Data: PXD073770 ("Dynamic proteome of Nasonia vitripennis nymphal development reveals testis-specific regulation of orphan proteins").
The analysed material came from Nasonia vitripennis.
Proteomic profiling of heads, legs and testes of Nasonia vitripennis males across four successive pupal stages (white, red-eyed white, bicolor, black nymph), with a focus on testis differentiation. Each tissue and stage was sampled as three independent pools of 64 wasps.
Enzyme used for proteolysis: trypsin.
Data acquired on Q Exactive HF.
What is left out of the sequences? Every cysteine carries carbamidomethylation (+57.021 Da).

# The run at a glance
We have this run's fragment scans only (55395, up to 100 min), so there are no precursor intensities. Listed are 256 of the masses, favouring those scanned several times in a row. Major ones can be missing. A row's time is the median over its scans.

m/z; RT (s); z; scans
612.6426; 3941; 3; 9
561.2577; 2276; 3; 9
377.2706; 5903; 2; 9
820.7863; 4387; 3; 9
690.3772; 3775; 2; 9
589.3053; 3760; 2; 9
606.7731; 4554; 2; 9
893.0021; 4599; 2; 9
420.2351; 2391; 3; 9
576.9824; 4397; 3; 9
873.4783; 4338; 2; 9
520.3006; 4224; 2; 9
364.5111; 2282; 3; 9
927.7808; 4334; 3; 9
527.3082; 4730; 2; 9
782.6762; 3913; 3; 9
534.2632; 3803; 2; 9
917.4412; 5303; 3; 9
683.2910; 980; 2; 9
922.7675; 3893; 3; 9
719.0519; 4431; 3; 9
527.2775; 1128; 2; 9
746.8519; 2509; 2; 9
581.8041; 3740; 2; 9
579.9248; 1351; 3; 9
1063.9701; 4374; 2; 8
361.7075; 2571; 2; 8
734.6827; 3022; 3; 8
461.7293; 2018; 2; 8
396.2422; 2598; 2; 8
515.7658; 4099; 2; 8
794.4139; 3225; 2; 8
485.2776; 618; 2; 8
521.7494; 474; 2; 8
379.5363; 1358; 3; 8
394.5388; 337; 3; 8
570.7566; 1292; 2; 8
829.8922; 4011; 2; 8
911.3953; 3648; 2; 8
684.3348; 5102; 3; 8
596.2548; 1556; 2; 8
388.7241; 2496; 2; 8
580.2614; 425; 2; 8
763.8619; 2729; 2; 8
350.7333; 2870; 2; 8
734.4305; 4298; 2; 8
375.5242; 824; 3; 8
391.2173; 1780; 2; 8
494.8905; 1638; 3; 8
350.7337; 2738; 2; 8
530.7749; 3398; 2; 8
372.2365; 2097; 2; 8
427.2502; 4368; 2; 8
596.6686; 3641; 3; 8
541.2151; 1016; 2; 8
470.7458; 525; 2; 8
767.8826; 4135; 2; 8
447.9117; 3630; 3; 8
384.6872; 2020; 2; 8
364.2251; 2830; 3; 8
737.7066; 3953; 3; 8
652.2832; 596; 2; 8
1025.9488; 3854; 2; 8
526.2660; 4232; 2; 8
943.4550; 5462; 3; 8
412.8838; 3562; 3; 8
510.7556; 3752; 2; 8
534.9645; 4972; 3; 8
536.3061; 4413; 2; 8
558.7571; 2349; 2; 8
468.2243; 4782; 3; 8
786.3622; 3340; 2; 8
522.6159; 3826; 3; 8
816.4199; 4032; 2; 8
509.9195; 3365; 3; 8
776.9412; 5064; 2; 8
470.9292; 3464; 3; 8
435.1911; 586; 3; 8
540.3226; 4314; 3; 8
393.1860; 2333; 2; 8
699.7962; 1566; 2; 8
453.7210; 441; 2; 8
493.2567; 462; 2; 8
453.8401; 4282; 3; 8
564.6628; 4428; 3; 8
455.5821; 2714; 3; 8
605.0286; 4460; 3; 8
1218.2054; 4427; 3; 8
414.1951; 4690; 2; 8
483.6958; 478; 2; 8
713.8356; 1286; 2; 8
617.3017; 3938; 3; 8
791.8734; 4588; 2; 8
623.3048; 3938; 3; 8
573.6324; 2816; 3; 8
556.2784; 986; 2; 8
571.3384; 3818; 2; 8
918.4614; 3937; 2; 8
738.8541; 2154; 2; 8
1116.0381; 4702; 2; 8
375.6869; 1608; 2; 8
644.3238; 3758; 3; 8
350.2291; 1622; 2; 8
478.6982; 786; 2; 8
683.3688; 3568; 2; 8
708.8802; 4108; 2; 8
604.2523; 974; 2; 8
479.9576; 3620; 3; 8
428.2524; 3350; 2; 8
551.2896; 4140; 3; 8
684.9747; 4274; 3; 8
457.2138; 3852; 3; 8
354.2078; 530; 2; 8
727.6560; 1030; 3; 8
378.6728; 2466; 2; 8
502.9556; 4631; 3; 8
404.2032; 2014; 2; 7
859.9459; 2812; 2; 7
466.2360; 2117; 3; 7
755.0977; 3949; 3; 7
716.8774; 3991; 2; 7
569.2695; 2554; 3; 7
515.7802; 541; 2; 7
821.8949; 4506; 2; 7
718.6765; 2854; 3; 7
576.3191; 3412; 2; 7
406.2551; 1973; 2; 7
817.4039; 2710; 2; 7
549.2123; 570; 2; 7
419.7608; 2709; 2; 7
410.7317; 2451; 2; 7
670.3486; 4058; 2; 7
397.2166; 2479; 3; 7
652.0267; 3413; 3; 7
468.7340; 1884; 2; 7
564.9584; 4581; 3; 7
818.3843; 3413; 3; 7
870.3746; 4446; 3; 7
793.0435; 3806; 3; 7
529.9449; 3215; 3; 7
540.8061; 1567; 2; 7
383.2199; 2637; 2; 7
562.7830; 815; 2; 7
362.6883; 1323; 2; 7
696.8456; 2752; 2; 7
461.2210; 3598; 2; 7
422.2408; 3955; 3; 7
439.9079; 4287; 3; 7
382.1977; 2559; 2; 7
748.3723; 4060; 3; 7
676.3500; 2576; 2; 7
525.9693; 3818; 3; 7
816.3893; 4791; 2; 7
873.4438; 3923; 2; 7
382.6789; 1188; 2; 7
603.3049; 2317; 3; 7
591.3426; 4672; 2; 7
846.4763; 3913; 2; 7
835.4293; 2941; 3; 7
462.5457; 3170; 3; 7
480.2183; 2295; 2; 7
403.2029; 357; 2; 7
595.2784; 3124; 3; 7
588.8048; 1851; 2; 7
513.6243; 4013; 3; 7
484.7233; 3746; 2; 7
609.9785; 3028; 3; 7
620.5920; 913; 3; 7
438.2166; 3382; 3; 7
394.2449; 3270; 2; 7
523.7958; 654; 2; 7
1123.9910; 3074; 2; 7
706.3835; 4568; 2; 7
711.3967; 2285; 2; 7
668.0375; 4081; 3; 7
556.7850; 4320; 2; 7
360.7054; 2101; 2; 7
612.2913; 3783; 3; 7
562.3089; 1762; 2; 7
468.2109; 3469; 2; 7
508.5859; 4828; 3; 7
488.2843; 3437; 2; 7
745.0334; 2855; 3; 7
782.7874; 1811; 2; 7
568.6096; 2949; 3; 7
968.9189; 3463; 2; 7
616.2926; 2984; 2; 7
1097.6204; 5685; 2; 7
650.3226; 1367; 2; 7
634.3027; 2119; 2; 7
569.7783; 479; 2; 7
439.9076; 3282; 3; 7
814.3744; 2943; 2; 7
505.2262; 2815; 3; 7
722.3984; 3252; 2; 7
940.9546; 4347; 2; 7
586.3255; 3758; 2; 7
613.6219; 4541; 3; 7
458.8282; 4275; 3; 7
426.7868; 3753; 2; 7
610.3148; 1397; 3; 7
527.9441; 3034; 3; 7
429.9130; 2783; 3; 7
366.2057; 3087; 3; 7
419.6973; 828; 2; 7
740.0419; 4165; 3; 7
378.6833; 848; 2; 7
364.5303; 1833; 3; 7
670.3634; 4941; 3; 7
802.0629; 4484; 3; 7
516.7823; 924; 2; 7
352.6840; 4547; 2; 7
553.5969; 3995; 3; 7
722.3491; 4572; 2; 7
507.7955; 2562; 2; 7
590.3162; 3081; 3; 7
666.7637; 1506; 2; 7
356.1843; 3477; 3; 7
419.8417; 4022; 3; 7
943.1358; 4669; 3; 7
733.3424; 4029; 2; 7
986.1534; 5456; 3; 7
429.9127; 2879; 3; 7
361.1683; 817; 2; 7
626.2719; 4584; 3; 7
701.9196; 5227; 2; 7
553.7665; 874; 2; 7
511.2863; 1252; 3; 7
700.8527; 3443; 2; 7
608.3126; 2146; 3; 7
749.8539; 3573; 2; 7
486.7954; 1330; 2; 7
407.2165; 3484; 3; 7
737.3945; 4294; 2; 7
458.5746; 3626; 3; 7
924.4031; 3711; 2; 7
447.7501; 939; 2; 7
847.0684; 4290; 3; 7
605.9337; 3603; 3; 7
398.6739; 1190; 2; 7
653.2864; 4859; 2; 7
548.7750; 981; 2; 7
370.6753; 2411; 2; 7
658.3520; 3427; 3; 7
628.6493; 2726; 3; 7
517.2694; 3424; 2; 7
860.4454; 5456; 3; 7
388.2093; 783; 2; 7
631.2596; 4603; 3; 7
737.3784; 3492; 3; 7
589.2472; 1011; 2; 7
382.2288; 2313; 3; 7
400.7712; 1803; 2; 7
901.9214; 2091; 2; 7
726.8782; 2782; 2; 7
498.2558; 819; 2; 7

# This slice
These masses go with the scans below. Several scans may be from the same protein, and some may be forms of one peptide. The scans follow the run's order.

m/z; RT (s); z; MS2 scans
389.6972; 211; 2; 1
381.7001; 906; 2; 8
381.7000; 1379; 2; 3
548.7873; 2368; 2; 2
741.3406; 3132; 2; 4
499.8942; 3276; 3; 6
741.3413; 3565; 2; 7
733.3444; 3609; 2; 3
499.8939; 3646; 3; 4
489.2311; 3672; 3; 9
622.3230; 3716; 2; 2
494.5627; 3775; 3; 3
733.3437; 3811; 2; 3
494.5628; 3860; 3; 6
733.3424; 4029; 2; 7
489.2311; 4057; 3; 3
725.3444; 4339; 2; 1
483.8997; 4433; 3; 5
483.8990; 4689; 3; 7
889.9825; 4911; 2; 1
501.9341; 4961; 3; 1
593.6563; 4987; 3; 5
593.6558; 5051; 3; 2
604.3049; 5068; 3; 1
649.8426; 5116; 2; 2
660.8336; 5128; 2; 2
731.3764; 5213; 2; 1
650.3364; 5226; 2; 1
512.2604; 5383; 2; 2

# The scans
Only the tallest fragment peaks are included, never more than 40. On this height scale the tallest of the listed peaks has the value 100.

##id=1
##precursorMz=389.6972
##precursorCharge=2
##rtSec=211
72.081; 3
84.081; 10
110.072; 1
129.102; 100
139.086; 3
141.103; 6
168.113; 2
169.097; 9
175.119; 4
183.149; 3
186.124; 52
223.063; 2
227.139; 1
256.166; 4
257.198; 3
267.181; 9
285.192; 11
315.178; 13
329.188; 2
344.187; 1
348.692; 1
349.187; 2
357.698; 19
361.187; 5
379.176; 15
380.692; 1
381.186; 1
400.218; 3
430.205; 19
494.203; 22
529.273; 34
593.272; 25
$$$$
Top hit: GKVDGM[Oxidation]R (99%)
Source protein: Uncharacterized protein (A0A7M7IX93)
Peak labels:
- y(1), 175.12
- y(3), 379.18
- y(4), 494.20
- y(5), 593.27
- y(6)++, 361.19
- b(2), 186.12
- b(3), 285.19
- b(4), 400.22
- y(3)-CH4SO, 315.18
- y(4)-CH4SO, 430.21
- y(5)-CH4SO, 529.27
- y(6)-CH4SO++, 329.19
- b(2)-H2O, 168.11
- b(2)-NH3, 169.10
- b(3)-H2O, 267.18
- a(3), 257.20
- precursor-CH4SO++, 357.70
- precursor-H2O++, 380.69
- precursor-NH3++, 381.19
- immonium V, 72.08
- immonium K-NH3, 84.08

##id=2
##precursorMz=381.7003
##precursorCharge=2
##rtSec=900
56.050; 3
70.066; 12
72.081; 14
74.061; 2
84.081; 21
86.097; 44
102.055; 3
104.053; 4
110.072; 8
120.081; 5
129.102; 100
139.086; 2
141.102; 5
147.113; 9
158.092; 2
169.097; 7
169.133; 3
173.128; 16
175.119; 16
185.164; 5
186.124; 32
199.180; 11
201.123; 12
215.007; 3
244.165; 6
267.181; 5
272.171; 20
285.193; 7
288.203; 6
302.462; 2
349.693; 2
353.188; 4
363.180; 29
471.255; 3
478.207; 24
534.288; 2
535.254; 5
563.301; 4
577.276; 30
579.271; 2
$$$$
Against scan 1, this peptide measures about 15.99 Da lighter. Shared peaks include scan 1's b(2), b(3) and y(1). Moved by the same mass, divided by the ion's charge: scan 1's y(3) to 363.18, y(4) to 478.21, y(5) to 577.28, y(6)++ to 353.19.
Top hit: GKVDGMR (99%)
Source protein: Uncharacterized protein (A0A7M7IX93)
Peak labels:
- y(1), 175.12
- y(3), 363.18
- y(4), 478.21
- y(5), 577.28
- y(6)++, 353.19
- b(2), 186.12
- b(3), 285.19
- y(1)-NH3, 158.09
- b(2)-NH3, 169.10
- b(3)-H2O, 267.18
- immonium V, 72.08
- immonium K-NH3, 84.08
- immonium M, 104.05

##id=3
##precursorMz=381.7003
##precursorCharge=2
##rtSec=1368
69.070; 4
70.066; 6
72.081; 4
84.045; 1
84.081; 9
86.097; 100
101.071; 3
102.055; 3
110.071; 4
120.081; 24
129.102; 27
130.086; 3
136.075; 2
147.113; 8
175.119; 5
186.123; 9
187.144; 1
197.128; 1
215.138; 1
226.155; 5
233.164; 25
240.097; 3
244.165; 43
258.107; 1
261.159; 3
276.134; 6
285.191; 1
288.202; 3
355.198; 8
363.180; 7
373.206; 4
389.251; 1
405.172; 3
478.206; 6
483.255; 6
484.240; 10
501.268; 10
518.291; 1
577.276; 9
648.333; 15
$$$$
Same precursor as scan 2, but 8 min later. Shared peaks include that scan's b(2), b(3), y(1), y(3), y(4) and y(5).
Top hit: GKVDGMR (90%)
Source protein: Uncharacterized protein (A0A7M7IX93)
Peak labels:
- y(1), 175.12
- y(3), 363.18
- y(4), 478.21
- y(5), 577.28
- b(2), 186.12
- b(3), 285.19
- immonium V, 72.08
- immonium K-NH3, 84.08

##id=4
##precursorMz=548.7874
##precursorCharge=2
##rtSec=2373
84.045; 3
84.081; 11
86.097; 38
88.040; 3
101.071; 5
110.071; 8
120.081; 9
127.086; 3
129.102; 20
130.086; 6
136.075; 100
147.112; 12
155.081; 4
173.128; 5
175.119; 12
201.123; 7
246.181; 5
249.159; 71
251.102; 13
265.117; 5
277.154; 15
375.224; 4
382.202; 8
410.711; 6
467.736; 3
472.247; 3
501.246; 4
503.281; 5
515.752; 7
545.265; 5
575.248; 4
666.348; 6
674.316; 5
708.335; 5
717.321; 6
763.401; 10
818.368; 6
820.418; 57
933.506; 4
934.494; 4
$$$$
Top hit: YLGPYQEVK (99%)
Source protein: Uncharacterized protein (A0A7M7IX93)
Peak labels:
- y(1), 147.11
- y(2), 246.18
- y(3), 375.22
- y(4), 503.28
- y(5), 666.35
- y(6), 763.40
- y(6)++, 382.20
- y(7), 820.42
- y(7)++, 410.71
- y(8), 933.51
- b(2), 277.15
- y(1)-H2O, 129.10
- y(1)-NH3, 130.09
- a(2), 249.16
- internal-GP-CO, 127.09
- internal-GP, 155.08
- immonium E-H2O, 84.05
- immonium K-NH3, 84.08
- immonium L/I, 86.10
- immonium Q, 101.07
- immonium Y, 136.08

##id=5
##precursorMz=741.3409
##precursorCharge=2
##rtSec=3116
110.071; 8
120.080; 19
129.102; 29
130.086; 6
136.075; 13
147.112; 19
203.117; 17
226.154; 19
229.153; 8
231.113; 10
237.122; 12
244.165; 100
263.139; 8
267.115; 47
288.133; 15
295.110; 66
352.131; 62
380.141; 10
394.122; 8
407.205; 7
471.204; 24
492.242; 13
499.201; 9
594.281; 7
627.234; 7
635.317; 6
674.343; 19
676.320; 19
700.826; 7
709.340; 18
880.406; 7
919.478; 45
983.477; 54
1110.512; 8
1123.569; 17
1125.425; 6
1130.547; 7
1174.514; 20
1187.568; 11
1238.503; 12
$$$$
Top hit: M[Oxidation]FGFPNHM[Oxidation]MLPK (55%) / M[Oxidation]FGFPNHMM[Oxidation]LPK (45%)
Source protein: Uncharacterized protein (A0A7M7IX93)
Peak labels for the first candidate:
- y(1), 147.11
- y(2), 244.17
- y(5), 635.32
- y(8), 983.48
- y(8)++, 492.24
- y(9), 1130.55
- y(10), 1187.57
- y(10)++, 594.28
- b(2), 295.11
- b(3), 352.13
- b(4), 499.20
- b(9), 1125.43
- b(10), 1238.50
- y(1)-H2O, 129.10
- y(1)-NH3, 130.09
- y(2)-H2O, 226.15
- y(8)-CH4SO, 919.48
- y(10)-CH4SO, 1123.57
- b(2)-CH4SO, 231.11
- b(3)-CH4SO, 288.13
- b(10)-CH4SO, 1174.51
- a(2), 267.12
- a(4), 471.20
- precursor-CH4SO++, 709.34
- internal-PNHM[Oxidation]M, 627.23
- immonium H, 110.07
- immonium F, 120.08

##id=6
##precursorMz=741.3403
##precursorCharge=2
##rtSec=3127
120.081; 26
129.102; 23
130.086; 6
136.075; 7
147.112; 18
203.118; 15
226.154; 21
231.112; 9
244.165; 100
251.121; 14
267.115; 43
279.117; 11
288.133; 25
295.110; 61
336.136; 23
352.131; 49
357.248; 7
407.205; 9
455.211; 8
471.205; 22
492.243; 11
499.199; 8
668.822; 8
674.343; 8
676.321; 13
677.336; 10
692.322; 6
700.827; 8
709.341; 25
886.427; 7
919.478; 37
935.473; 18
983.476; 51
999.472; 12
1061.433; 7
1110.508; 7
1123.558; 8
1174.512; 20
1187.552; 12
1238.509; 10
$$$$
Top hit: M[Oxidation]FGFPNHM[Oxidation]MLPK (55%) / M[Oxidation]FGFPNHMM[Oxidation]LPK (40%)
Source protein: Uncharacterized protein (A0A7M7IX93)
Peak labels for the first candidate:
- y(1), 147.11
- y(2), 244.17
- y(3), 357.25
- y(7), 886.43
- y(8), 983.48
- y(8)++, 492.24
- b(2), 295.11
- b(3), 352.13
- b(4), 499.20
- b(10), 1238.51
- y(1)-H2O, 129.10
- y(1)-NH3, 130.09
- y(2)-H2O, 226.15
- y(8)-CH4SO, 919.48
- b(2)-CH4SO, 231.11
- b(3)-CH4SO, 288.13
- b(9)-CH4SO, 1061.43
- b(10)-CH4SO, 1174.51
- a(2), 267.12
- a(4), 471.21
- precursor-CH4SO++, 709.34
- immonium F, 120.08

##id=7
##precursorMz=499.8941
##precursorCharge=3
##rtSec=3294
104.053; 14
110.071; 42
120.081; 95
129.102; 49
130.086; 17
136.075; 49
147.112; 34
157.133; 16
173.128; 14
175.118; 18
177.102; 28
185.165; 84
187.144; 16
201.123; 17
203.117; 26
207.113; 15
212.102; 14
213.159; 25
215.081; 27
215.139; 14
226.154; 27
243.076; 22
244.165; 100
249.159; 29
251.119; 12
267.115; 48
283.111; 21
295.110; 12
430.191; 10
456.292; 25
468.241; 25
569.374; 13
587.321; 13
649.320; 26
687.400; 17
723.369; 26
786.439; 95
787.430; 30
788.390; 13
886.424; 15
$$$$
Top hit: M[Oxidation]FGFPNHM[Dioxidation]MLPK (20%) / M[Oxidation]FGFPNHMM[Dioxidation]LPK (20%)
Source protein: Uncharacterized protein (A0A7M7IX93), if the peptide is right
Peak labels for the first candidate:
- y(1), 147.11
- y(2), 244.17
- y(6), 788.39
- b(2), 295.11
- y(1)-H2O, 129.10
- y(1)-NH3, 130.09
- y(2)-H2O, 226.15
- a(2), 267.12
- immonium M, 104.05
- immonium H, 110.07
- immonium F, 120.08

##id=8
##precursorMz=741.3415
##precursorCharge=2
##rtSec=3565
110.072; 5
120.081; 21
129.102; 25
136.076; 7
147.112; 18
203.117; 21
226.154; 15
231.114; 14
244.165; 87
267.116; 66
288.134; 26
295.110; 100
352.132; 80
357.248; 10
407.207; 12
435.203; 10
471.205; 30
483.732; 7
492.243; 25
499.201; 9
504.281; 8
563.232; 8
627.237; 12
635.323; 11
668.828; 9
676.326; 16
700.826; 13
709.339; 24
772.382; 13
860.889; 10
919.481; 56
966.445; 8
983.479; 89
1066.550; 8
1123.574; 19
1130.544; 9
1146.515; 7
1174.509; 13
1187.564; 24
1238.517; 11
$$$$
Top hit: M[Oxidation]FGFPNHMM[Oxidation]LPK (85%) / M[Oxidation]FGFPNHM[Oxidation]MLPK (10%)
Source protein: Uncharacterized protein (A0A7M7IX93)
Peak labels for the first candidate:
- y(1), 147.11
- y(2), 244.17
- y(3), 357.25
- y(4), 504.28
- y(5), 635.32
- y(6), 772.38
- y(8), 983.48
- y(8)++, 492.24
- y(9), 1130.54
- y(10), 1187.56
- b(2), 295.11
- b(3), 352.13
- b(4), 499.20
- b(10), 1238.52
- y(1)-H2O, 129.10
- y(2)-H2O, 226.15
- y(7)-NH3++, 435.20
- y(8)-CH4SO, 919.48
- y(8)-NH3, 966.45
- y(8)-NH3++, 483.73
- y(9)-CH4SO, 1066.55
- y(10)-CH4SO, 1123.57
- b(2)-CH4SO, 231.11
- b(3)-CH4SO, 288.13
- b(10)-CH4SO, 1174.51
- a(2), 267.12
- a(4), 471.21
- precursor-CH4SO++, 709.34
- internal-PNHMM[Oxidation], 627.24
- immonium H, 110.07
- immonium F, 120.08

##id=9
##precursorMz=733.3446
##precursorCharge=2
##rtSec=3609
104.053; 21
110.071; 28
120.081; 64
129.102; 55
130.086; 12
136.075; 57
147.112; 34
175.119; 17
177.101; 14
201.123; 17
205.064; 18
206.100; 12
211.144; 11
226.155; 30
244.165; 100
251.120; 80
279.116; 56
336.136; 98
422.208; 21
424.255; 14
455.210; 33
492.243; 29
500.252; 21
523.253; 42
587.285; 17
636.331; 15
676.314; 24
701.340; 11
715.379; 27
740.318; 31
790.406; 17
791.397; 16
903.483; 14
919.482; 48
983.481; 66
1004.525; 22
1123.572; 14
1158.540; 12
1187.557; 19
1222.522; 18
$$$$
Relative to scan 8, this peptide measures about 15.99 Da lighter. The peaks in common include scan 8's y(1), y(2), y(8), y(8)++ and y(10). Moved by the same mass: scan 8's b(2) to 279.12, b(3) to 336.14, b(10) to 1222.52.
Top hit: MFGFPNHM[Oxidation]MLPK (55%) / MFGFPNHMM[Oxidation]LPK (35%)
Source protein: Uncharacterized protein (A0A7M7IX93)
Peak labels for the first candidate:
- y(1), 147.11
- y(2), 244.17
- y(8), 983.48
- y(8)++, 492.24
- y(10), 1187.56
- b(2), 279.12
- b(3), 336.14
- b(10), 1222.52
- y(1)-H2O, 129.10
- y(1)-NH3, 130.09
- y(2)-H2O, 226.16
- y(8)-CH4SO, 919.48
- y(10)-CH4SO, 1123.57
- a(2), 251.12
- precursor-CH4SO++, 701.34
- internal-LP, 211.14
- internal-PNHM[Oxidation]ML, 740.32
- immonium M, 104.05
- immonium H, 110.07
- immonium F, 120.08

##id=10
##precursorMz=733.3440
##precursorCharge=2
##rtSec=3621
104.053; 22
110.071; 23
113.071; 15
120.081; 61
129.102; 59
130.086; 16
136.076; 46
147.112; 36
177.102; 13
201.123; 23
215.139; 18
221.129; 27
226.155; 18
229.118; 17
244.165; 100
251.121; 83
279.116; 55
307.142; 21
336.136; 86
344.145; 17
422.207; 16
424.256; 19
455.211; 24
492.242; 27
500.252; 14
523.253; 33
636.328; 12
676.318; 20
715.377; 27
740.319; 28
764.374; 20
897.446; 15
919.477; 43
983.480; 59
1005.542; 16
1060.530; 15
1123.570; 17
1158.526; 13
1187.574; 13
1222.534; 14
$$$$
Against scan 8, the neutral mass is about 15.99 Da lighter. Recurring here: scan 8's y(1), y(2), y(8), y(8)++ and y(10). Moved by the same mass: that scan's b(2) to 279.12, b(3) to 336.14, b(10) to 1222.53.
Top hit: MFGFPNHM[Oxidation]MLPK (55%) / MFGFPNHMM[Oxidation]LPK (35%)
Source protein: Uncharacterized protein (A0A7M7IX93)
Peak labels for the first candidate:
- y(1), 147.11
- y(2), 244.17
- y(8), 983.48
- y(8)++, 492.24
- y(10), 1187.57
- b(2), 279.12
- b(3), 336.14
- b(10), 1222.53
- y(1)-H2O, 129.10
- y(1)-NH3, 130.09
- y(2)-H2O, 226.16
- y(8)-CH4SO, 919.48
- y(10)-CH4SO, 1123.57
- b(10)-CH4SO, 1158.53
- a(2), 251.12
- internal-PNHM[Oxidation]ML, 740.32
- immonium M, 104.05
- immonium H, 110.07
- immonium F, 120.08

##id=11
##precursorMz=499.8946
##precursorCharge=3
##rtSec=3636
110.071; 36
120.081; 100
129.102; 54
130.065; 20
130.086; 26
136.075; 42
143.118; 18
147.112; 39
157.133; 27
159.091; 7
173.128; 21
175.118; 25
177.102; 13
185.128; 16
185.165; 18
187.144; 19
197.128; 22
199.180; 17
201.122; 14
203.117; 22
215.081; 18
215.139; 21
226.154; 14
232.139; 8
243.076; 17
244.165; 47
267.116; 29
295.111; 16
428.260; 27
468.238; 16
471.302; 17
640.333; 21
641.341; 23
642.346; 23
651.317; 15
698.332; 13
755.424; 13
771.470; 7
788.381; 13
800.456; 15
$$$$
Top hit: M[Oxidation]FGFPNHMM[Dioxidation]LPK (20%) / M[Oxidation]FGFPNHM[Dioxidation]MLPK (15%)
Source protein: Uncharacterized protein (A0A7M7IX93), if the peptide is right
Peak labels for the first candidate:
- y(1), 147.11
- y(2), 244.17
- y(5), 651.32
- y(6), 788.38
- b(2), 295.11
- y(1)-H2O, 129.10
- y(1)-NH3, 130.09
- y(2)-H2O, 226.15
- a(2), 267.12
- immonium H, 110.07
- immonium F, 120.08

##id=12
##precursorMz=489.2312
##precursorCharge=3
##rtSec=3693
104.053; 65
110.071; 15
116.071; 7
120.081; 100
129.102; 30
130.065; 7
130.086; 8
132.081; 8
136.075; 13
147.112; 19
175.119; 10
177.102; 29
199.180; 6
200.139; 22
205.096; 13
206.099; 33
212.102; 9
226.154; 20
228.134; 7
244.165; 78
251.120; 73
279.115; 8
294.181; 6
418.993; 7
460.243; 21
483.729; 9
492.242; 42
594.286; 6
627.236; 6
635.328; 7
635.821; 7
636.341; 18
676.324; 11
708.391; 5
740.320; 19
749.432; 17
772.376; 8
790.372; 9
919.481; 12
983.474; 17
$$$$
Relative to scan 8, this peptide measures about 16.00 Da lighter. Shared peaks include scan 8's y(1), y(2), y(5), y(6), y(8) and y(8)++. Shifted by that mass: scan 8's b(2) to 279.12.
Top hit: MFGFPNHMM[Oxidation]LPK (50%) / MFGFPNHM[Oxidation]MLPK (50%)
Source protein: Uncharacterized protein (A0A7M7IX93)
Peak labels for the first candidate:
- y(1), 147.11
- y(2), 244.17
- y(5), 635.33
- y(6), 772.38
- y(8), 983.47
- y(8)++, 492.24
- y(10)++, 594.29
- b(2), 279.12
- y(1)-H2O, 129.10
- y(1)-NH3, 130.09
- y(2)-H2O, 226.15
- y(8)-CH4SO, 919.48
- y(8)-CH4SO++, 460.24
- y(8)-NH3++, 483.73
- a(2), 251.12
- internal-FG-CO, 177.10
- internal-FG, 205.10
- internal-PN, 212.10
- internal-PNHMM[Oxidation], 627.24
- internal-PNHMM[Oxidation]L, 740.32
- immonium M, 104.05
- immonium H, 110.07
- immonium F, 120.08

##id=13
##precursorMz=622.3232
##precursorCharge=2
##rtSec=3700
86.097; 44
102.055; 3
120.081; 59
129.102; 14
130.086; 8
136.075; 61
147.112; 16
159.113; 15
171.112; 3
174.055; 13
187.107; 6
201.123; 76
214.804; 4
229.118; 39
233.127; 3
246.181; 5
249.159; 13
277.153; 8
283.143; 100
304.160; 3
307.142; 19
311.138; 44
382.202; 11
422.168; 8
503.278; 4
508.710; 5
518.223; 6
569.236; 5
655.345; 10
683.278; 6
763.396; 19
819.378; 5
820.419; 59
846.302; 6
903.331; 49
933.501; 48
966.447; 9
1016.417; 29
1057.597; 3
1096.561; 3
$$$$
Compared with scan 4, the neutral mass is about 147.07 Da heavier. Shared peaks include that scan's y(1), y(2), y(4), y(6), y(6)++, y(7) and y(8).
Top hit: FYLGPYQEVK (99%)
Source protein: Uncharacterized protein (A0A7M7IX93)
Peak labels:
- y(1), 147.11
- y(2), 246.18
- y(4), 503.28
- y(6), 763.40
- y(6)++, 382.20
- y(7), 820.42
- y(8), 933.50
- y(9), 1096.56
- b(2), 311.14
- y(1)-H2O, 129.10
- y(1)-NH3, 130.09
- a(2), 283.14
- internal-LG, 171.11
- internal-EV-CO, 201.12
- internal-EV, 229.12
- internal-YL-CO, 249.16
- internal-YL, 277.15
- internal-PYQE, 518.22
- immonium L/I, 86.10
- immonium E, 102.06
- immonium F, 120.08
- immonium Y, 136.08

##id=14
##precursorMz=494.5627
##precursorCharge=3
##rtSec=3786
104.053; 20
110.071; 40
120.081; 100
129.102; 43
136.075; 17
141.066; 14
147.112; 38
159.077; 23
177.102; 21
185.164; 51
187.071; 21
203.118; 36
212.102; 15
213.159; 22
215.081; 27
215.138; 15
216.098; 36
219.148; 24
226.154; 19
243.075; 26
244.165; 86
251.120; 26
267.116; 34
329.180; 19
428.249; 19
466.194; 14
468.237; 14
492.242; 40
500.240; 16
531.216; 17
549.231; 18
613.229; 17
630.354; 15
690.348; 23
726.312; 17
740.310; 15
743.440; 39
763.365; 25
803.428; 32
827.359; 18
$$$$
Top hit: M[Oxidation]FGFPNHM[Oxidation]MLPK (35%) / M[Oxidation]FGFPNHMM[Oxidation]LPK (30%) / MFGFPNHM[Oxidation]M[Oxidation]LPK (25%)
Source protein: Uncharacterized protein (A0A7M7IX93)
Peak labels for the first candidate:
- y(1), 147.11
- y(2), 244.17
- y(8)++, 492.24
- y(1)-H2O, 129.10
- y(2)-H2O, 226.15
- a(2), 267.12
- immonium M, 104.05
- immonium H, 110.07
- immonium F, 120.08

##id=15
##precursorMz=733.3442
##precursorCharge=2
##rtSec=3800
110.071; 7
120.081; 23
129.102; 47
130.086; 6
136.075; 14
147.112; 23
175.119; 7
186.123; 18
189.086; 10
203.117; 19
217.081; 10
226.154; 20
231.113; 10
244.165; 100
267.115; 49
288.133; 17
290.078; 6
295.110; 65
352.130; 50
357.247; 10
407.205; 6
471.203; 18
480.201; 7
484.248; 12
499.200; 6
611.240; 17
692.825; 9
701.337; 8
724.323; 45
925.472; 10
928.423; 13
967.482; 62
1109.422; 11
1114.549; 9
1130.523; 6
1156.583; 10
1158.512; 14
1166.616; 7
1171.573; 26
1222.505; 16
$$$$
Against scan 8, this peptide measures about 15.99 Da lighter. The peaks in common include scan 8's b(2), b(3), b(4), y(1), y(2) and y(3). Shifted by that mass, divided by the ion's charge: scan 8's b(10) to 1222.51, y(8) to 967.48, y(8)++ to 484.25, y(9) to 1114.55, y(10) to 1171.57.
Top hit: M[Oxidation]FGFPNHMMLPK (99%)
Source protein: Uncharacterized protein (A0A7M7IX93)
Peak labels:
- y(1), 147.11
- y(2), 244.17
- y(3), 357.25
- y(8), 967.48
- y(8)++, 484.25
- y(9), 1114.55
- y(10), 1171.57
- b(2), 295.11
- b(3), 352.13
- b(4), 499.20
- b(9), 1109.42
- b(10), 1222.51
- y(1)-H2O, 129.10
- y(1)-NH3, 130.09
- y(2)-H2O, 226.15
- b(2)-CH4SO, 231.11
- b(3)-CH4SO, 288.13
- b(10)-CH4SO, 1158.51
- a(2), 267.12
- a(4), 471.20
- precursor-CH4SO++, 701.34
- internal-PNHM, 480.20
- internal-PNHMM, 611.24
- internal-PNHMML, 724.32
- immonium H, 110.07
- immonium F, 120.08

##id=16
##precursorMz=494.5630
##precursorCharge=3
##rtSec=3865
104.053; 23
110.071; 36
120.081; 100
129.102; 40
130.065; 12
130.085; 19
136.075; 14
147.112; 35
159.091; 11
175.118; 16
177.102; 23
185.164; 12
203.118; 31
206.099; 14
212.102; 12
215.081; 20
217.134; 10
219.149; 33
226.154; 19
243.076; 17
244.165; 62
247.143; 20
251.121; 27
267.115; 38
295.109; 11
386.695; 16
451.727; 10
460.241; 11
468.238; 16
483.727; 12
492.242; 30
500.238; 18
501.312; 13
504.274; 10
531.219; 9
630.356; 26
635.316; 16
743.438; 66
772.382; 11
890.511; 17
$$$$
The same neutral mass as scan 8, in a different charge state, but 5 min later. Shared peaks include scan 8's b(2), y(1), y(2), y(6) and y(8)++.
Top hit: M[Oxidation]FGFPNHMM[Oxidation]LPK (75%) / M[Oxidation]FGFPNHM[Oxidation]MLPK (20%)
Source protein: Uncharacterized protein (A0A7M7IX93)
Peak labels for the first candidate:
- y(1), 147.11
- y(2), 244.17
- y(6), 772.38
- y(6)++, 386.70
- y(8)++, 492.24
- b(2), 295.11
- y(1)-H2O, 129.10
- y(1)-NH3, 130.09
- y(2)-H2O, 226.15
- y(8)-CH4SO++, 460.24
- y(8)-NH3++, 483.73
- a(2), 267.12
- internal-PN, 212.10
- immonium M, 104.05
- immonium H, 110.07
- immonium F, 120.08

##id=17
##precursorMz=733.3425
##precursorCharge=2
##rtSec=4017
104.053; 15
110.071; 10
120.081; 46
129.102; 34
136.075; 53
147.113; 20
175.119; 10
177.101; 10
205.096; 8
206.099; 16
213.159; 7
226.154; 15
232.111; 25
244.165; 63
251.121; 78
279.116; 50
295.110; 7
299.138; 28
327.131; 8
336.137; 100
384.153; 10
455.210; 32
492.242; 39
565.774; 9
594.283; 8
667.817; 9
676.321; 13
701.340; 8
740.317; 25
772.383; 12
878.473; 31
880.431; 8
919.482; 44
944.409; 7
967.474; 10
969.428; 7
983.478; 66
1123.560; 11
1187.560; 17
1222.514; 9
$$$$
The same precursor as scan 15, but 4 min later. A modification may sit on another residue here, which would move the fragments between the two sites. Recurring here: scan 15's b(10), y(1) and y(2).
Top hit: MFGFPNHM[Oxidation]MLPK (55%) / MFGFPNHMM[Oxidation]LPK (45%)
Source protein: Uncharacterized protein (A0A7M7IX93)
Peak labels for the first candidate:
- y(1), 147.11
- y(2), 244.17
- y(6), 772.38
- y(8), 983.48
- y(8)++, 492.24
- y(9)++, 565.77
- y(10), 1187.56
- y(10)++, 594.28
- y(11)++, 667.82
- b(2), 279.12
- b(3), 336.14
- b(10), 1222.51
- y(1)-H2O, 129.10
- y(2)-H2O, 226.15
- y(8)-CH4SO, 919.48
- a(2), 251.12
- precursor-CH4SO++, 701.34
- internal-FG-CO, 177.10
- internal-FG, 205.10
- internal-PNHM[Oxidation]ML, 740.32
- immonium M, 104.05
- immonium H, 110.07
- immonium F, 120.08

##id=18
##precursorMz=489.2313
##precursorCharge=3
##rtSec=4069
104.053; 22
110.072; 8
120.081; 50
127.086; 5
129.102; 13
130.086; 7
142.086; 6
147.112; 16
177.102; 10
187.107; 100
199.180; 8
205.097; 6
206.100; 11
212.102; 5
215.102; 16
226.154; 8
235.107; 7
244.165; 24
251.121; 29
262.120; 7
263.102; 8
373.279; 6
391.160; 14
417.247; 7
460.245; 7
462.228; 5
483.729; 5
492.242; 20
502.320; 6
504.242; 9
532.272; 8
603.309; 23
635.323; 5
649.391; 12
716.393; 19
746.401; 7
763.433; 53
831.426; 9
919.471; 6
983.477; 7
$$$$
Top hit: MFGFPNHM[Oxidation]MLPK (45%) / MFGFPNHMM[Oxidation]LPK (45%)
Source protein: Uncharacterized protein (A0A7M7IX93)
Peak labels for the first candidate:
- y(1), 147.11
- y(2), 244.17
- y(5), 635.32
- y(8), 983.48
- y(8)++, 492.24
- y(1)-H2O, 129.10
- y(1)-NH3, 130.09
- y(2)-H2O, 226.15
- y(8)-CH4SO++, 460.25
- y(8)-NH3++, 483.73
- a(2), 251.12
- immonium M, 104.05
- immonium H, 110.07
- immonium F, 120.08

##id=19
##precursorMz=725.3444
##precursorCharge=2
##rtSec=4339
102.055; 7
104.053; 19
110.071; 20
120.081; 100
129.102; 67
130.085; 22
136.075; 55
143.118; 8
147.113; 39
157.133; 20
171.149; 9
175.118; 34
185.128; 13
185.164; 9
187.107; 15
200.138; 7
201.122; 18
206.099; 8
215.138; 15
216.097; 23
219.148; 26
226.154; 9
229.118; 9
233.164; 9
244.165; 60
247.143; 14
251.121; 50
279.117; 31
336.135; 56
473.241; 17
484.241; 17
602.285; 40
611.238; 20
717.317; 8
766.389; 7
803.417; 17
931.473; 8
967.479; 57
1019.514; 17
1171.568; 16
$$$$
Relative to scan 15, the neutral mass is about 16.00 Da lighter. Shared peaks include scan 15's y(1), y(2), y(8), y(8)++ and y(10). Shifted by that mass: scan 15's b(2) to 279.12, b(3) to 336.14.
Top hit: MFGFPNHMMLPK (90%)
Source protein: Uncharacterized protein (A0A7M7IX93)
Peak labels:
- y(1), 147.11
- y(2), 244.17
- y(8), 967.48
- y(8)++, 484.24
- y(10), 1171.57
- b(2), 279.12
- b(3), 336.14
- y(1)-H2O, 129.10
- y(1)-NH3, 130.09
- y(2)-H2O, 226.15
- a(2), 251.12
- internal-PNHMM, 611.24
- immonium M, 104.05
- immonium H, 110.07
- immonium F, 120.08

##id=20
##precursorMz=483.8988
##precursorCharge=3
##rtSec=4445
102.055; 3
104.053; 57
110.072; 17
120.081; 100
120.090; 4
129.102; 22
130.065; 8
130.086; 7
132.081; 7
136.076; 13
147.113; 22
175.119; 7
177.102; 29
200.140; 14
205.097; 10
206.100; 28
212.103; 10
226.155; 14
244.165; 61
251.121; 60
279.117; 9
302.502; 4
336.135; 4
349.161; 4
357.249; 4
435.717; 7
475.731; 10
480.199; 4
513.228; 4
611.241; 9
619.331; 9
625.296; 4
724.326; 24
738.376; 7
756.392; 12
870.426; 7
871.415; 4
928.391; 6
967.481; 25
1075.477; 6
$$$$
The same neutral mass as scan 19, in a different charge state, but 2 min later. Recurring here: that scan's b(2), b(3), y(1), y(2) and y(8).
Top hit: MFGFPNHMMLPK (99%)
Source protein: Uncharacterized protein (A0A7M7IX93)
Peak labels:
- y(1), 147.11
- y(2), 244.17
- y(3), 357.25
- y(5), 619.33
- y(6), 756.39
- y(7), 870.43
- y(7)++, 435.72
- y(8), 967.48
- b(2), 279.12
- b(3), 336.14
- y(1)-H2O, 129.10
- y(1)-NH3, 130.09
- y(2)-H2O, 226.16
- y(8)-NH3++, 475.73
- a(2), 251.12
- internal-FG-CO, 177.10
- internal-FG, 205.10
- internal-PN, 212.10
- internal-PNH, 349.16
- internal-PNHM, 480.20
- internal-HMML, 513.23
- internal-PNHMM, 611.24
- internal-PNHMML, 724.33
- immonium M, 104.05
- immonium H, 110.07
- immonium F, 120.08

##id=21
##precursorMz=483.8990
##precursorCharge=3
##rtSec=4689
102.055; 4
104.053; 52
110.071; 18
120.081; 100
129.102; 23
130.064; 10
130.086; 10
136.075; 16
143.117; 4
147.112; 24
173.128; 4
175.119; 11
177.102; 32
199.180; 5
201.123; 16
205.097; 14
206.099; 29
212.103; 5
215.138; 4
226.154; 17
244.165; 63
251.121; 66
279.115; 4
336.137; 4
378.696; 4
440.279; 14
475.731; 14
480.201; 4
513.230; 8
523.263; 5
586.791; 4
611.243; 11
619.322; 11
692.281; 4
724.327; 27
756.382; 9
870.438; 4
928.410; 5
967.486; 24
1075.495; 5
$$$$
The same precursor as scan 20, but 4 min later. Shared peaks include that scan's b(2), b(3), y(1), y(2), y(5), y(6), y(7) and y(8).
Top hit: MFGFPNHMMLPK (99%)
Source protein: Uncharacterized protein (A0A7M7IX93)
Peak labels:
- y(1), 147.11
- y(2), 244.17
- y(5), 619.32
- y(6), 756.38
- y(6)++, 378.70
- y(7), 870.44
- y(8), 967.49
- b(2), 279.12
- b(3), 336.14
- y(1)-H2O, 129.10
- y(1)-NH3, 130.09
- y(2)-H2O, 226.15
- y(8)-NH3++, 475.73
- a(2), 251.12
- internal-FG-CO, 177.10
- internal-FG, 205.10
- internal-PN, 212.10
- internal-PNHM, 480.20
- internal-HMML, 513.23
- internal-PNHMM, 611.24
- internal-PNHMML, 724.33
- immonium M, 104.05
- immonium H, 110.07
- immonium F, 120.08

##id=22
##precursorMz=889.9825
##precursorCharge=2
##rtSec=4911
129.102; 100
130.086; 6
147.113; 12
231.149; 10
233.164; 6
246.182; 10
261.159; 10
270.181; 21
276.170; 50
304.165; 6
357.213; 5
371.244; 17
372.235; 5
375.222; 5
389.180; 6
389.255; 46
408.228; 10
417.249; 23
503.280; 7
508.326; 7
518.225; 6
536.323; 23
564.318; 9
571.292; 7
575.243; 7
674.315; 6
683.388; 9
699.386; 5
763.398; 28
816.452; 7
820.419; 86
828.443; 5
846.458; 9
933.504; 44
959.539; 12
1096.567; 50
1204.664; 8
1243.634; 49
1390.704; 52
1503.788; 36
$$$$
Compared with scan 13, this peptide measures about 535.32 Da heavier. Shared peaks include scan 13's y(1), y(2), y(4), y(6), y(7), y(8) and y(9). Shifted by that mass: that scan's b(2) to 846.46 (b(6) here).
Top hit: FKLFFYLGPYQEVK (99%)
Source protein: Uncharacterized protein (A0A7M7IX93)
Peak labels:
- y(1), 147.11
- y(2), 246.18
- y(3), 375.22
- y(4), 503.28
- y(6), 763.40
- y(7), 820.42
- y(8), 933.50
- y(9), 1096.57
- y(10), 1243.63
- y(11), 1390.70
- y(12), 1503.79
- y(13)++, 816.45
- b(2), 276.17
- b(3), 389.26
- b(4), 536.32
- b(5), 683.39
- b(6), 846.46
- b(7), 959.54
- y(1)-H2O, 129.10
- y(1)-NH3, 130.09
- y(3)-H2O, 357.21
- b(3)-H2O, 371.24
- b(6)-H2O, 828.44
- a(4), 508.33
- internal-LF-CO, 233.16
- internal-LF, 261.16
- internal-PYQ, 389.18
- internal-LFF, 408.23
- internal-PYQE, 518.23
- internal-LFFY, 571.29

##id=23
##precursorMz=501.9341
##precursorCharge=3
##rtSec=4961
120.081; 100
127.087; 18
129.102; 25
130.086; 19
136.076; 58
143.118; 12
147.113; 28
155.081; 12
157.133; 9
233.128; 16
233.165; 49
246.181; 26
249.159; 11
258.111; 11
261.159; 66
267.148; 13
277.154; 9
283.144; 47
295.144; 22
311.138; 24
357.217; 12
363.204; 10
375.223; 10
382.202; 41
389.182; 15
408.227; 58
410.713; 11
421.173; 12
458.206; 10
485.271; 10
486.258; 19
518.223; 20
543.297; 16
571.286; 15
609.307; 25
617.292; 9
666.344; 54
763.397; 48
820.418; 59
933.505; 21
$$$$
Compared with scan 13, this peptide measures about 260.15 Da heavier. Recurring here: that scan's y(1), y(2), y(6), y(6)++, y(7) and y(8). Shifted by that mass: that scan's b(2) to 571.29 (b(4) here).
Top hit: LFFYLGPYQEVK (99%)
Source protein: Uncharacterized protein (A0A7M7IX93)
Peak labels:
- y(1), 147.11
- y(2), 246.18
- y(3), 375.22
- y(5), 666.34
- y(6), 763.40
- y(6)++, 382.20
- y(7), 820.42
- y(7)++, 410.71
- y(8), 933.51
- b(2), 261.16
- b(3), 408.23
- b(4), 571.29
- y(1)-H2O, 129.10
- y(1)-NH3, 130.09
- y(4)-H2O, 485.27
- y(4)-NH3, 486.26
- a(2), 233.17
- a(4), 543.30
- internal-GP-CO, 127.09
- internal-GP, 155.08
- internal-YL-CO, 249.16
- internal-FF-CO, 267.15
- internal-YL, 277.15
- internal-FY-CO, 283.14
- internal-FF, 295.14
- internal-FY, 311.14
- internal-PYQ, 389.18
- internal-YQE, 421.17
- internal-FFY, 458.21
- internal-PYQE, 518.22
- internal-PYQEV, 617.29
- immonium F, 120.08
- immonium Y, 136.08

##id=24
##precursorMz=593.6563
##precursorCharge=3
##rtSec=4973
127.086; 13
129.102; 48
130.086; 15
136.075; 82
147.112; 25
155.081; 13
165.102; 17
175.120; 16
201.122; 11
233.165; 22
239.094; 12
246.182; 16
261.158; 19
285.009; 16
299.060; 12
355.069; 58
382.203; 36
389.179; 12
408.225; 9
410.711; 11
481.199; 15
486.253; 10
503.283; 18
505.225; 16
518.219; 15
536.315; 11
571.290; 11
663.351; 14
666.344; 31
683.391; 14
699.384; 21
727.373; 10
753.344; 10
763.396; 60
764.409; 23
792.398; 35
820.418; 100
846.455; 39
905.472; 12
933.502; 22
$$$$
The same neutral mass as scan 22, in a different charge state. Shared peaks include that scan's b(5), b(6), y(1), y(2), y(4), y(6), y(7) and y(8).
Top hit: FKLFFYLGPYQEVK (98%)
Source protein: Uncharacterized protein (A0A7M7IX93)
Peak labels:
- y(1), 147.11
- y(2), 246.18
- y(4), 503.28
- y(5), 666.34
- y(6), 763.40
- y(6)++, 382.20
- y(7), 820.42
- y(7)++, 410.71
- y(8), 933.50
- b(5), 683.39
- b(6), 846.46
- y(1)-H2O, 129.10
- y(1)-NH3, 130.09
- y(4)-NH3, 486.25
- internal-GP-CO, 127.09
- internal-GP, 155.08
- internal-LF-CO, 233.17
- internal-LF, 261.16
- internal-PYQ, 389.18
- internal-LFF, 408.23
- internal-LFFY, 571.29
- immonium Y, 136.08

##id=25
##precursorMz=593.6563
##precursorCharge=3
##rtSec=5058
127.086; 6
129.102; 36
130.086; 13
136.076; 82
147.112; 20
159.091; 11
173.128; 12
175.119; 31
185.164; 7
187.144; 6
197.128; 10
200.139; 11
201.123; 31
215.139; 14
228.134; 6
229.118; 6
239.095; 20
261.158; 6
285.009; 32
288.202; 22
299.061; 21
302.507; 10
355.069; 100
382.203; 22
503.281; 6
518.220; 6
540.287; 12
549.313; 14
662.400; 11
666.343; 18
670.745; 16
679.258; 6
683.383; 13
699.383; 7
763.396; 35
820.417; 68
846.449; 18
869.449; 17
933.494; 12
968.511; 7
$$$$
The same precursor as scan 24. Shared peaks include that scan's b(6), y(1), y(4), y(5), y(6), y(6)++, y(7) and y(8).
Top hit: FKLFFYLGPYQEVK (98%)
Source protein: Uncharacterized protein (A0A7M7IX93)
Peak labels:
- y(1), 147.11
- y(4), 503.28
- y(5), 666.34
- y(6), 763.40
- y(6)++, 382.20
- y(7), 820.42
- y(8), 933.49
- b(5), 683.38
- b(6), 846.45
- y(1)-H2O, 129.10
- y(1)-NH3, 130.09
- internal-PYQE, 518.22
- immonium Y, 136.08

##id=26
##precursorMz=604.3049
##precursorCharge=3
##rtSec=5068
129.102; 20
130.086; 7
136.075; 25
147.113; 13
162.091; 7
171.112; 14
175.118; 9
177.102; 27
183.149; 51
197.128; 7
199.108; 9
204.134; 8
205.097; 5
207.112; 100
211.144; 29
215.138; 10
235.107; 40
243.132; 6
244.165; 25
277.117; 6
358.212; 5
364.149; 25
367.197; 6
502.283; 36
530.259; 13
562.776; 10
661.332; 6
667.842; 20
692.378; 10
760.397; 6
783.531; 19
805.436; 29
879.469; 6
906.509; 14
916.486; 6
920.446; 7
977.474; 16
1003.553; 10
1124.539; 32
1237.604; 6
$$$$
Top hit: SFELPIFGN[Deamidated]FKYYGK (99%)
Source protein: Uncharacterized protein (A0A7M7IX93)
Peak labels:
- y(1), 147.11
- y(2), 204.13
- y(3), 367.20
- y(4), 530.26
- y(7), 920.45
- y(8), 977.47
- y(9), 1124.54
- y(9)++, 562.78
- y(11)++, 667.84
- b(2), 235.11
- b(3), 364.15
- y(1)-H2O, 129.10
- y(1)-NH3, 130.09
- a(2), 207.11
- internal-FG-CO, 177.10
- internal-LP-CO, 183.15
- internal-FG, 205.10
- internal-LP, 211.14
- internal-EL-CO, 215.14
- internal-EL, 243.13
- internal-FE, 277.12
- internal-PIF, 358.21
- immonium Y, 136.08

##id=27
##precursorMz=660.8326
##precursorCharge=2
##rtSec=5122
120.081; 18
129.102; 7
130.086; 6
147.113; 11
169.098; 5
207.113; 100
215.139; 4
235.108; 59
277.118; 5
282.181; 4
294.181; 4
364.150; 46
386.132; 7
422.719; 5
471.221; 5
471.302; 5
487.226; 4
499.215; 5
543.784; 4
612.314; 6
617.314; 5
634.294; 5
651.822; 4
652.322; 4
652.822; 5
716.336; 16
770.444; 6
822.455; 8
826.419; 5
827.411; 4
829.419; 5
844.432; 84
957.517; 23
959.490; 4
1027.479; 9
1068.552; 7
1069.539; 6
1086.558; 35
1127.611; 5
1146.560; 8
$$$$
Top hit: not identified

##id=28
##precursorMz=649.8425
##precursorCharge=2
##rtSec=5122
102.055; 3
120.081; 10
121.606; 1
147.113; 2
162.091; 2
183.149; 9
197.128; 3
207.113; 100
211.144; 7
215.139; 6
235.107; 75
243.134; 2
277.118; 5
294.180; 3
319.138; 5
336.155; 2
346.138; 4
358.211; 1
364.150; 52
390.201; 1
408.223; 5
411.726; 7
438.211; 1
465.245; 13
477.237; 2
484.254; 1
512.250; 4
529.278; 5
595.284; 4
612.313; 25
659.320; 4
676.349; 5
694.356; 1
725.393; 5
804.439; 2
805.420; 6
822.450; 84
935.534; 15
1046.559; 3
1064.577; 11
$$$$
Compared with scan 26, the neutral mass is about 512.22 Da lighter. Shared peaks include that scan's b(2), b(3) and y(1). Shifted by that mass, divided by the ion's charge: scan 26's y(7) to 408.22 (y(3) here), y(8) to 465.25 (y(4) here), y(9) to 612.31 (y(5) here), y(11)++ to 411.73 (y(7)++ here).
Top hit: SFELPIFGNFK (99%)
Source protein: Uncharacterized protein (A0A7M7IX93)
Peak labels:
- y(1), 147.11
- y(2), 294.18
- y(3), 408.22
- y(4), 465.25
- y(5), 612.31
- y(6), 725.39
- y(7), 822.45
- y(7)++, 411.73
- y(8), 935.53
- y(9), 1064.58
- b(2), 235.11
- b(3), 364.15
- b(4), 477.24
- y(5)-NH3, 595.28
- y(7)-NH3, 805.42
- y(9)-H2O, 1046.56
- b(3)-H2O, 346.14
- a(2), 207.11
- a(3), 336.16
- internal-LP-CO, 183.15
- internal-LP, 211.14
- internal-EL-CO, 215.14
- internal-EL, 243.13
- internal-FE, 277.12
- internal-FGN, 319.14
- internal-PIF, 358.21
- internal-FEL, 390.20
- internal-PIFGN, 529.28
- internal-PIFGNF, 676.35
- immonium E, 102.06
- immonium F, 120.08

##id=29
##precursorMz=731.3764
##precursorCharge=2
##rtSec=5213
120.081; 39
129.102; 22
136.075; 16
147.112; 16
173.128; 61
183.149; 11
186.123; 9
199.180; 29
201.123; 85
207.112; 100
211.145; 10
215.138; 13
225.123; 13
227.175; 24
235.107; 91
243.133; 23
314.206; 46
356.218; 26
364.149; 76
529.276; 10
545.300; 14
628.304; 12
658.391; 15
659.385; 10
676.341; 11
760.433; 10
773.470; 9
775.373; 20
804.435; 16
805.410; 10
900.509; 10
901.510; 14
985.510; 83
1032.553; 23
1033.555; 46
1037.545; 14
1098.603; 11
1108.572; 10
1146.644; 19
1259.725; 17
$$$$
Compared with scan 28, this peptide measures about 163.07 Da heavier. Shared peaks include that scan's b(2) and b(3). Moved by the same mass: scan 28's y(4) to 628.30 (y(5) here), y(5) to 775.37 (y(6) here), y(7) to 985.51 (y(8) here), y(8) to 1098.60 (y(9) here).
Top hit: SFELPIFGNFKY (80%)
Source protein: Uncharacterized protein (A0A7M7IX93), if the peptide is right
Peak labels:
- y(5), 628.30
- y(6), 775.37
- y(8), 985.51
- y(9), 1098.60
- b(2), 235.11
- b(3), 364.15
- a(2), 207.11
- internal-LP-CO, 183.15
- internal-LP, 211.15
- internal-EL-CO, 215.14
- internal-EL-H2O, 225.12
- internal-EL, 243.13
- internal-PIFGN, 529.28
- internal-PIFGNF, 676.34
- immonium F, 120.08
- immonium Y, 136.08

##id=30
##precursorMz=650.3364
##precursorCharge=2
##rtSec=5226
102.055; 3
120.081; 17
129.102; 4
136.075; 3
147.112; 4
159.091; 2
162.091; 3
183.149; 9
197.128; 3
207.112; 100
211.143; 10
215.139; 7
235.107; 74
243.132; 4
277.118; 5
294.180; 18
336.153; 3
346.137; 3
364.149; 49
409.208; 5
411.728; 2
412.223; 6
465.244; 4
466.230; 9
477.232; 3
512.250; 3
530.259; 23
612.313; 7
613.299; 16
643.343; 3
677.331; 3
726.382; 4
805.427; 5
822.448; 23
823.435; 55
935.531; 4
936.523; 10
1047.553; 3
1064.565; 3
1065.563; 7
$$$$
Relative to scan 28, the neutral mass is about 0.99 Da heavier. Recurring here: scan 28's b(2), b(3), b(4), y(1) and y(2). Shifted by that mass: that scan's y(3) to 409.21, y(4) to 466.23, y(5) to 613.30, y(6) to 726.38, y(7) to 823.44.
Top hit: SFELPIFGN[Deamidated]FK (99%)
Source protein: Uncharacterized protein (A0A7M7IX93)
Peak labels:
- y(1), 147.11
- y(2), 294.18
- y(3), 409.21
- y(4), 466.23
- y(5), 613.30
- y(6), 726.38
- y(7), 823.44
- y(7)++, 412.22
- y(8), 936.52
- y(9), 1065.56
- b(2), 235.11
- b(3), 364.15
- b(4), 477.23
- y(1)-H2O, 129.10
- y(9)-H2O, 1047.55
- b(3)-H2O, 346.14
- a(2), 207.11
- a(3), 336.15
- internal-LP-CO, 183.15
- internal-LP, 211.14
- internal-EL-CO, 215.14
- internal-EL, 243.13
- internal-FE, 277.12
- internal-PIFGN[Deamidated], 530.26
- internal-PIFGN[Deamidated]F, 677.33
- immonium E, 102.06
- immonium F, 120.08

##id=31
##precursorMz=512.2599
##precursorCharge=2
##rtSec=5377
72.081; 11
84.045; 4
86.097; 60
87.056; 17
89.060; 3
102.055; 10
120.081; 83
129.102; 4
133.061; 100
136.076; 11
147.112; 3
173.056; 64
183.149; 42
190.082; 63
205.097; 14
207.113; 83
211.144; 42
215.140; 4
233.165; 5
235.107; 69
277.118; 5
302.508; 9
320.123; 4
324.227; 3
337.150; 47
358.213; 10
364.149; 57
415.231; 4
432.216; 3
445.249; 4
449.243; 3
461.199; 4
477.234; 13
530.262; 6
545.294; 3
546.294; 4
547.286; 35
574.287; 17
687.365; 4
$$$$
Against scan 28, this peptide measures about 275.17 Da lighter. The peaks in common include that scan's b(2), b(3) and b(4). Shifted by that mass: that scan's y(3) to 133.06 (y(1) here), y(4) to 190.08 (y(2) here), y(5) to 337.15 (y(3) here), y(7) to 547.29 (y(5) here).
Top hit: SFELPIFGN (99%)
Source protein: Uncharacterized protein (A0A7M7IX93)
Peak labels:
- y(1), 133.06
- y(2), 190.08
- y(3), 337.15
- y(5), 547.29
- b(2), 235.11
- b(3), 364.15
- b(4), 477.23
- b(5), 574.29
- b(6), 687.37
- y(2)-NH3, 173.06
- y(3)-NH3, 320.12
- y(5)-NH3, 530.26
- a(2), 207.11
- a(4), 449.24
- a(5), 546.29
- internal-LP-CO, 183.15
- internal-FG, 205.10
- internal-LP, 211.14
- internal-FE, 277.12
- internal-LPI, 324.23
- internal-PIF, 358.21
- internal-PIFG, 415.23
- immonium E-H2O, 84.05
- immonium L/I, 86.10
- immonium N, 87.06
- immonium E, 102.06
- immonium F, 120.08

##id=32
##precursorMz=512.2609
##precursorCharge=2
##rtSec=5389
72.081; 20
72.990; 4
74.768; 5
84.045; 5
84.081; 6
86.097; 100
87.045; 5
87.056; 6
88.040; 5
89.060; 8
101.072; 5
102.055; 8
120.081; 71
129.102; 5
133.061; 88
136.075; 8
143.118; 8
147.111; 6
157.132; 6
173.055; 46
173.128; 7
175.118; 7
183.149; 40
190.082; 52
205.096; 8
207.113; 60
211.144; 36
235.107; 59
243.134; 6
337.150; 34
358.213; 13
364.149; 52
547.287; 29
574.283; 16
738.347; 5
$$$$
The same precursor as scan 31 and at about the same time. Recurring here: that scan's b(2), b(3), b(5), y(1), y(2), y(3) and y(5).
Top hit: SFELPIFGN (99%)
Source protein: Uncharacterized protein (A0A7M7IX93)
Peak labels:
- y(1), 133.06
- y(2), 190.08
- y(3), 337.15
- y(5), 547.29
- b(2), 235.11
- b(3), 364.15
- b(5), 574.28
- y(2)-NH3, 173.06
- a(2), 207.11
- internal-LP-CO, 183.15
- internal-FG, 205.10
- internal-LP, 211.14
- internal-EL, 243.13
- internal-PIF, 358.21
- immonium E-H2O, 84.05
- immonium L/I, 86.10
- immonium N, 87.06
- immonium E, 102.06
- immonium F, 120.08

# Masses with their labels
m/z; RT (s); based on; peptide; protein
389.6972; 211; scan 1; GKVDGM[Oxidation]R; Uncharacterized protein (A0A7M7IX93)
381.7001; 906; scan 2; GKVDGMR; Uncharacterized protein (A0A7M7IX93)
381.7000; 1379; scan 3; GKVDGMR; Uncharacterized protein (A0A7M7IX93)
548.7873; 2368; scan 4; YLGPYQEVK; Uncharacterized protein (A0A7M7IX93)
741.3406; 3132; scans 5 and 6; M[Oxidation]FGFPNHM[Oxidation]MLPK (site uncertain); Uncharacterized protein (A0A7M7IX93)
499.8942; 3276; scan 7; M[Oxidation]FGFPNHM[Dioxidation]MLPK (only a guess); Uncharacterized protein (A0A7M7IX93), if the peptide is right
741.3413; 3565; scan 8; M[Oxidation]FGFPNHMM[Oxidation]LPK (site uncertain); Uncharacterized protein (A0A7M7IX93)
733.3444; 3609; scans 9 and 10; MFGFPNHM[Oxidation]MLPK (site uncertain); Uncharacterized protein (A0A7M7IX93)
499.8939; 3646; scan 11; M[Oxidation]FGFPNHMM[Dioxidation]LPK (only a guess); Uncharacterized protein (A0A7M7IX93), if the peptide is right
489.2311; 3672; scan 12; MFGFPNHMM[Oxidation]LPK (site uncertain); Uncharacterized protein (A0A7M7IX93)
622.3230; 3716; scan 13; FYLGPYQEVK; Uncharacterized protein (A0A7M7IX93)
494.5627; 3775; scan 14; M[Oxidation]FGFPNHM[Oxidation]MLPK (site uncertain); Uncharacterized protein (A0A7M7IX93)
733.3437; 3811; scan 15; M[Oxidation]FGFPNHMMLPK; Uncharacterized protein (A0A7M7IX93)
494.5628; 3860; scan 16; M[Oxidation]FGFPNHMM[Oxidation]LPK (site uncertain); Uncharacterized protein (A0A7M7IX93)
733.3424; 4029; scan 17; MFGFPNHM[Oxidation]MLPK (site uncertain); Uncharacterized protein (A0A7M7IX93)
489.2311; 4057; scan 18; MFGFPNHM[Oxidation]MLPK (site uncertain); Uncharacterized protein (A0A7M7IX93)
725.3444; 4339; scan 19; MFGFPNHMMLPK; Uncharacterized protein (A0A7M7IX93)
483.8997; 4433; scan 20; MFGFPNHMMLPK; Uncharacterized protein (A0A7M7IX93)
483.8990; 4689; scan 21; MFGFPNHMMLPK; Uncharacterized protein (A0A7M7IX93)
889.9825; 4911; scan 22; FKLFFYLGPYQEVK; Uncharacterized protein (A0A7M7IX93)
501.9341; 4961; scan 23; LFFYLGPYQEVK; Uncharacterized protein (A0A7M7IX93)
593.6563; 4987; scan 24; FKLFFYLGPYQEVK; Uncharacterized protein (A0A7M7IX93)
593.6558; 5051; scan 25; FKLFFYLGPYQEVK; Uncharacterized protein (A0A7M7IX93)
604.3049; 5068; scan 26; SFELPIFGN[Deamidated]FKYYGK; Uncharacterized protein (A0A7M7IX93)
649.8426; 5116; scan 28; SFELPIFGNFK; Uncharacterized protein (A0A7M7IX93)
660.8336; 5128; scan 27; unassigned; -
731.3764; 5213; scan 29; SFELPIFGNFKY (uncertain); Uncharacterized protein (A0A7M7IX93), if the peptide is right
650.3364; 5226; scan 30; SFELPIFGN[Deamidated]FK; Uncharacterized protein (A0A7M7IX93)
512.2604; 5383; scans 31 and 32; SFELPIFGN; Uncharacterized protein (A0A7M7IX93)

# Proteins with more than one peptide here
- Scans 1, 2, 3, 4, 5, 6, 8, 9, 10, 12, 13, 14, 15, 16, 17, 18, 19, 20, 21, 22, 23, 24, 25, 26, 28, 30, 31 and 32: 9 peptides of Uncharacterized protein (A0A7M7IX93). These scans cover residues 610-657 of its 698 residues. Scans 7, 11 and 29 may belong here too.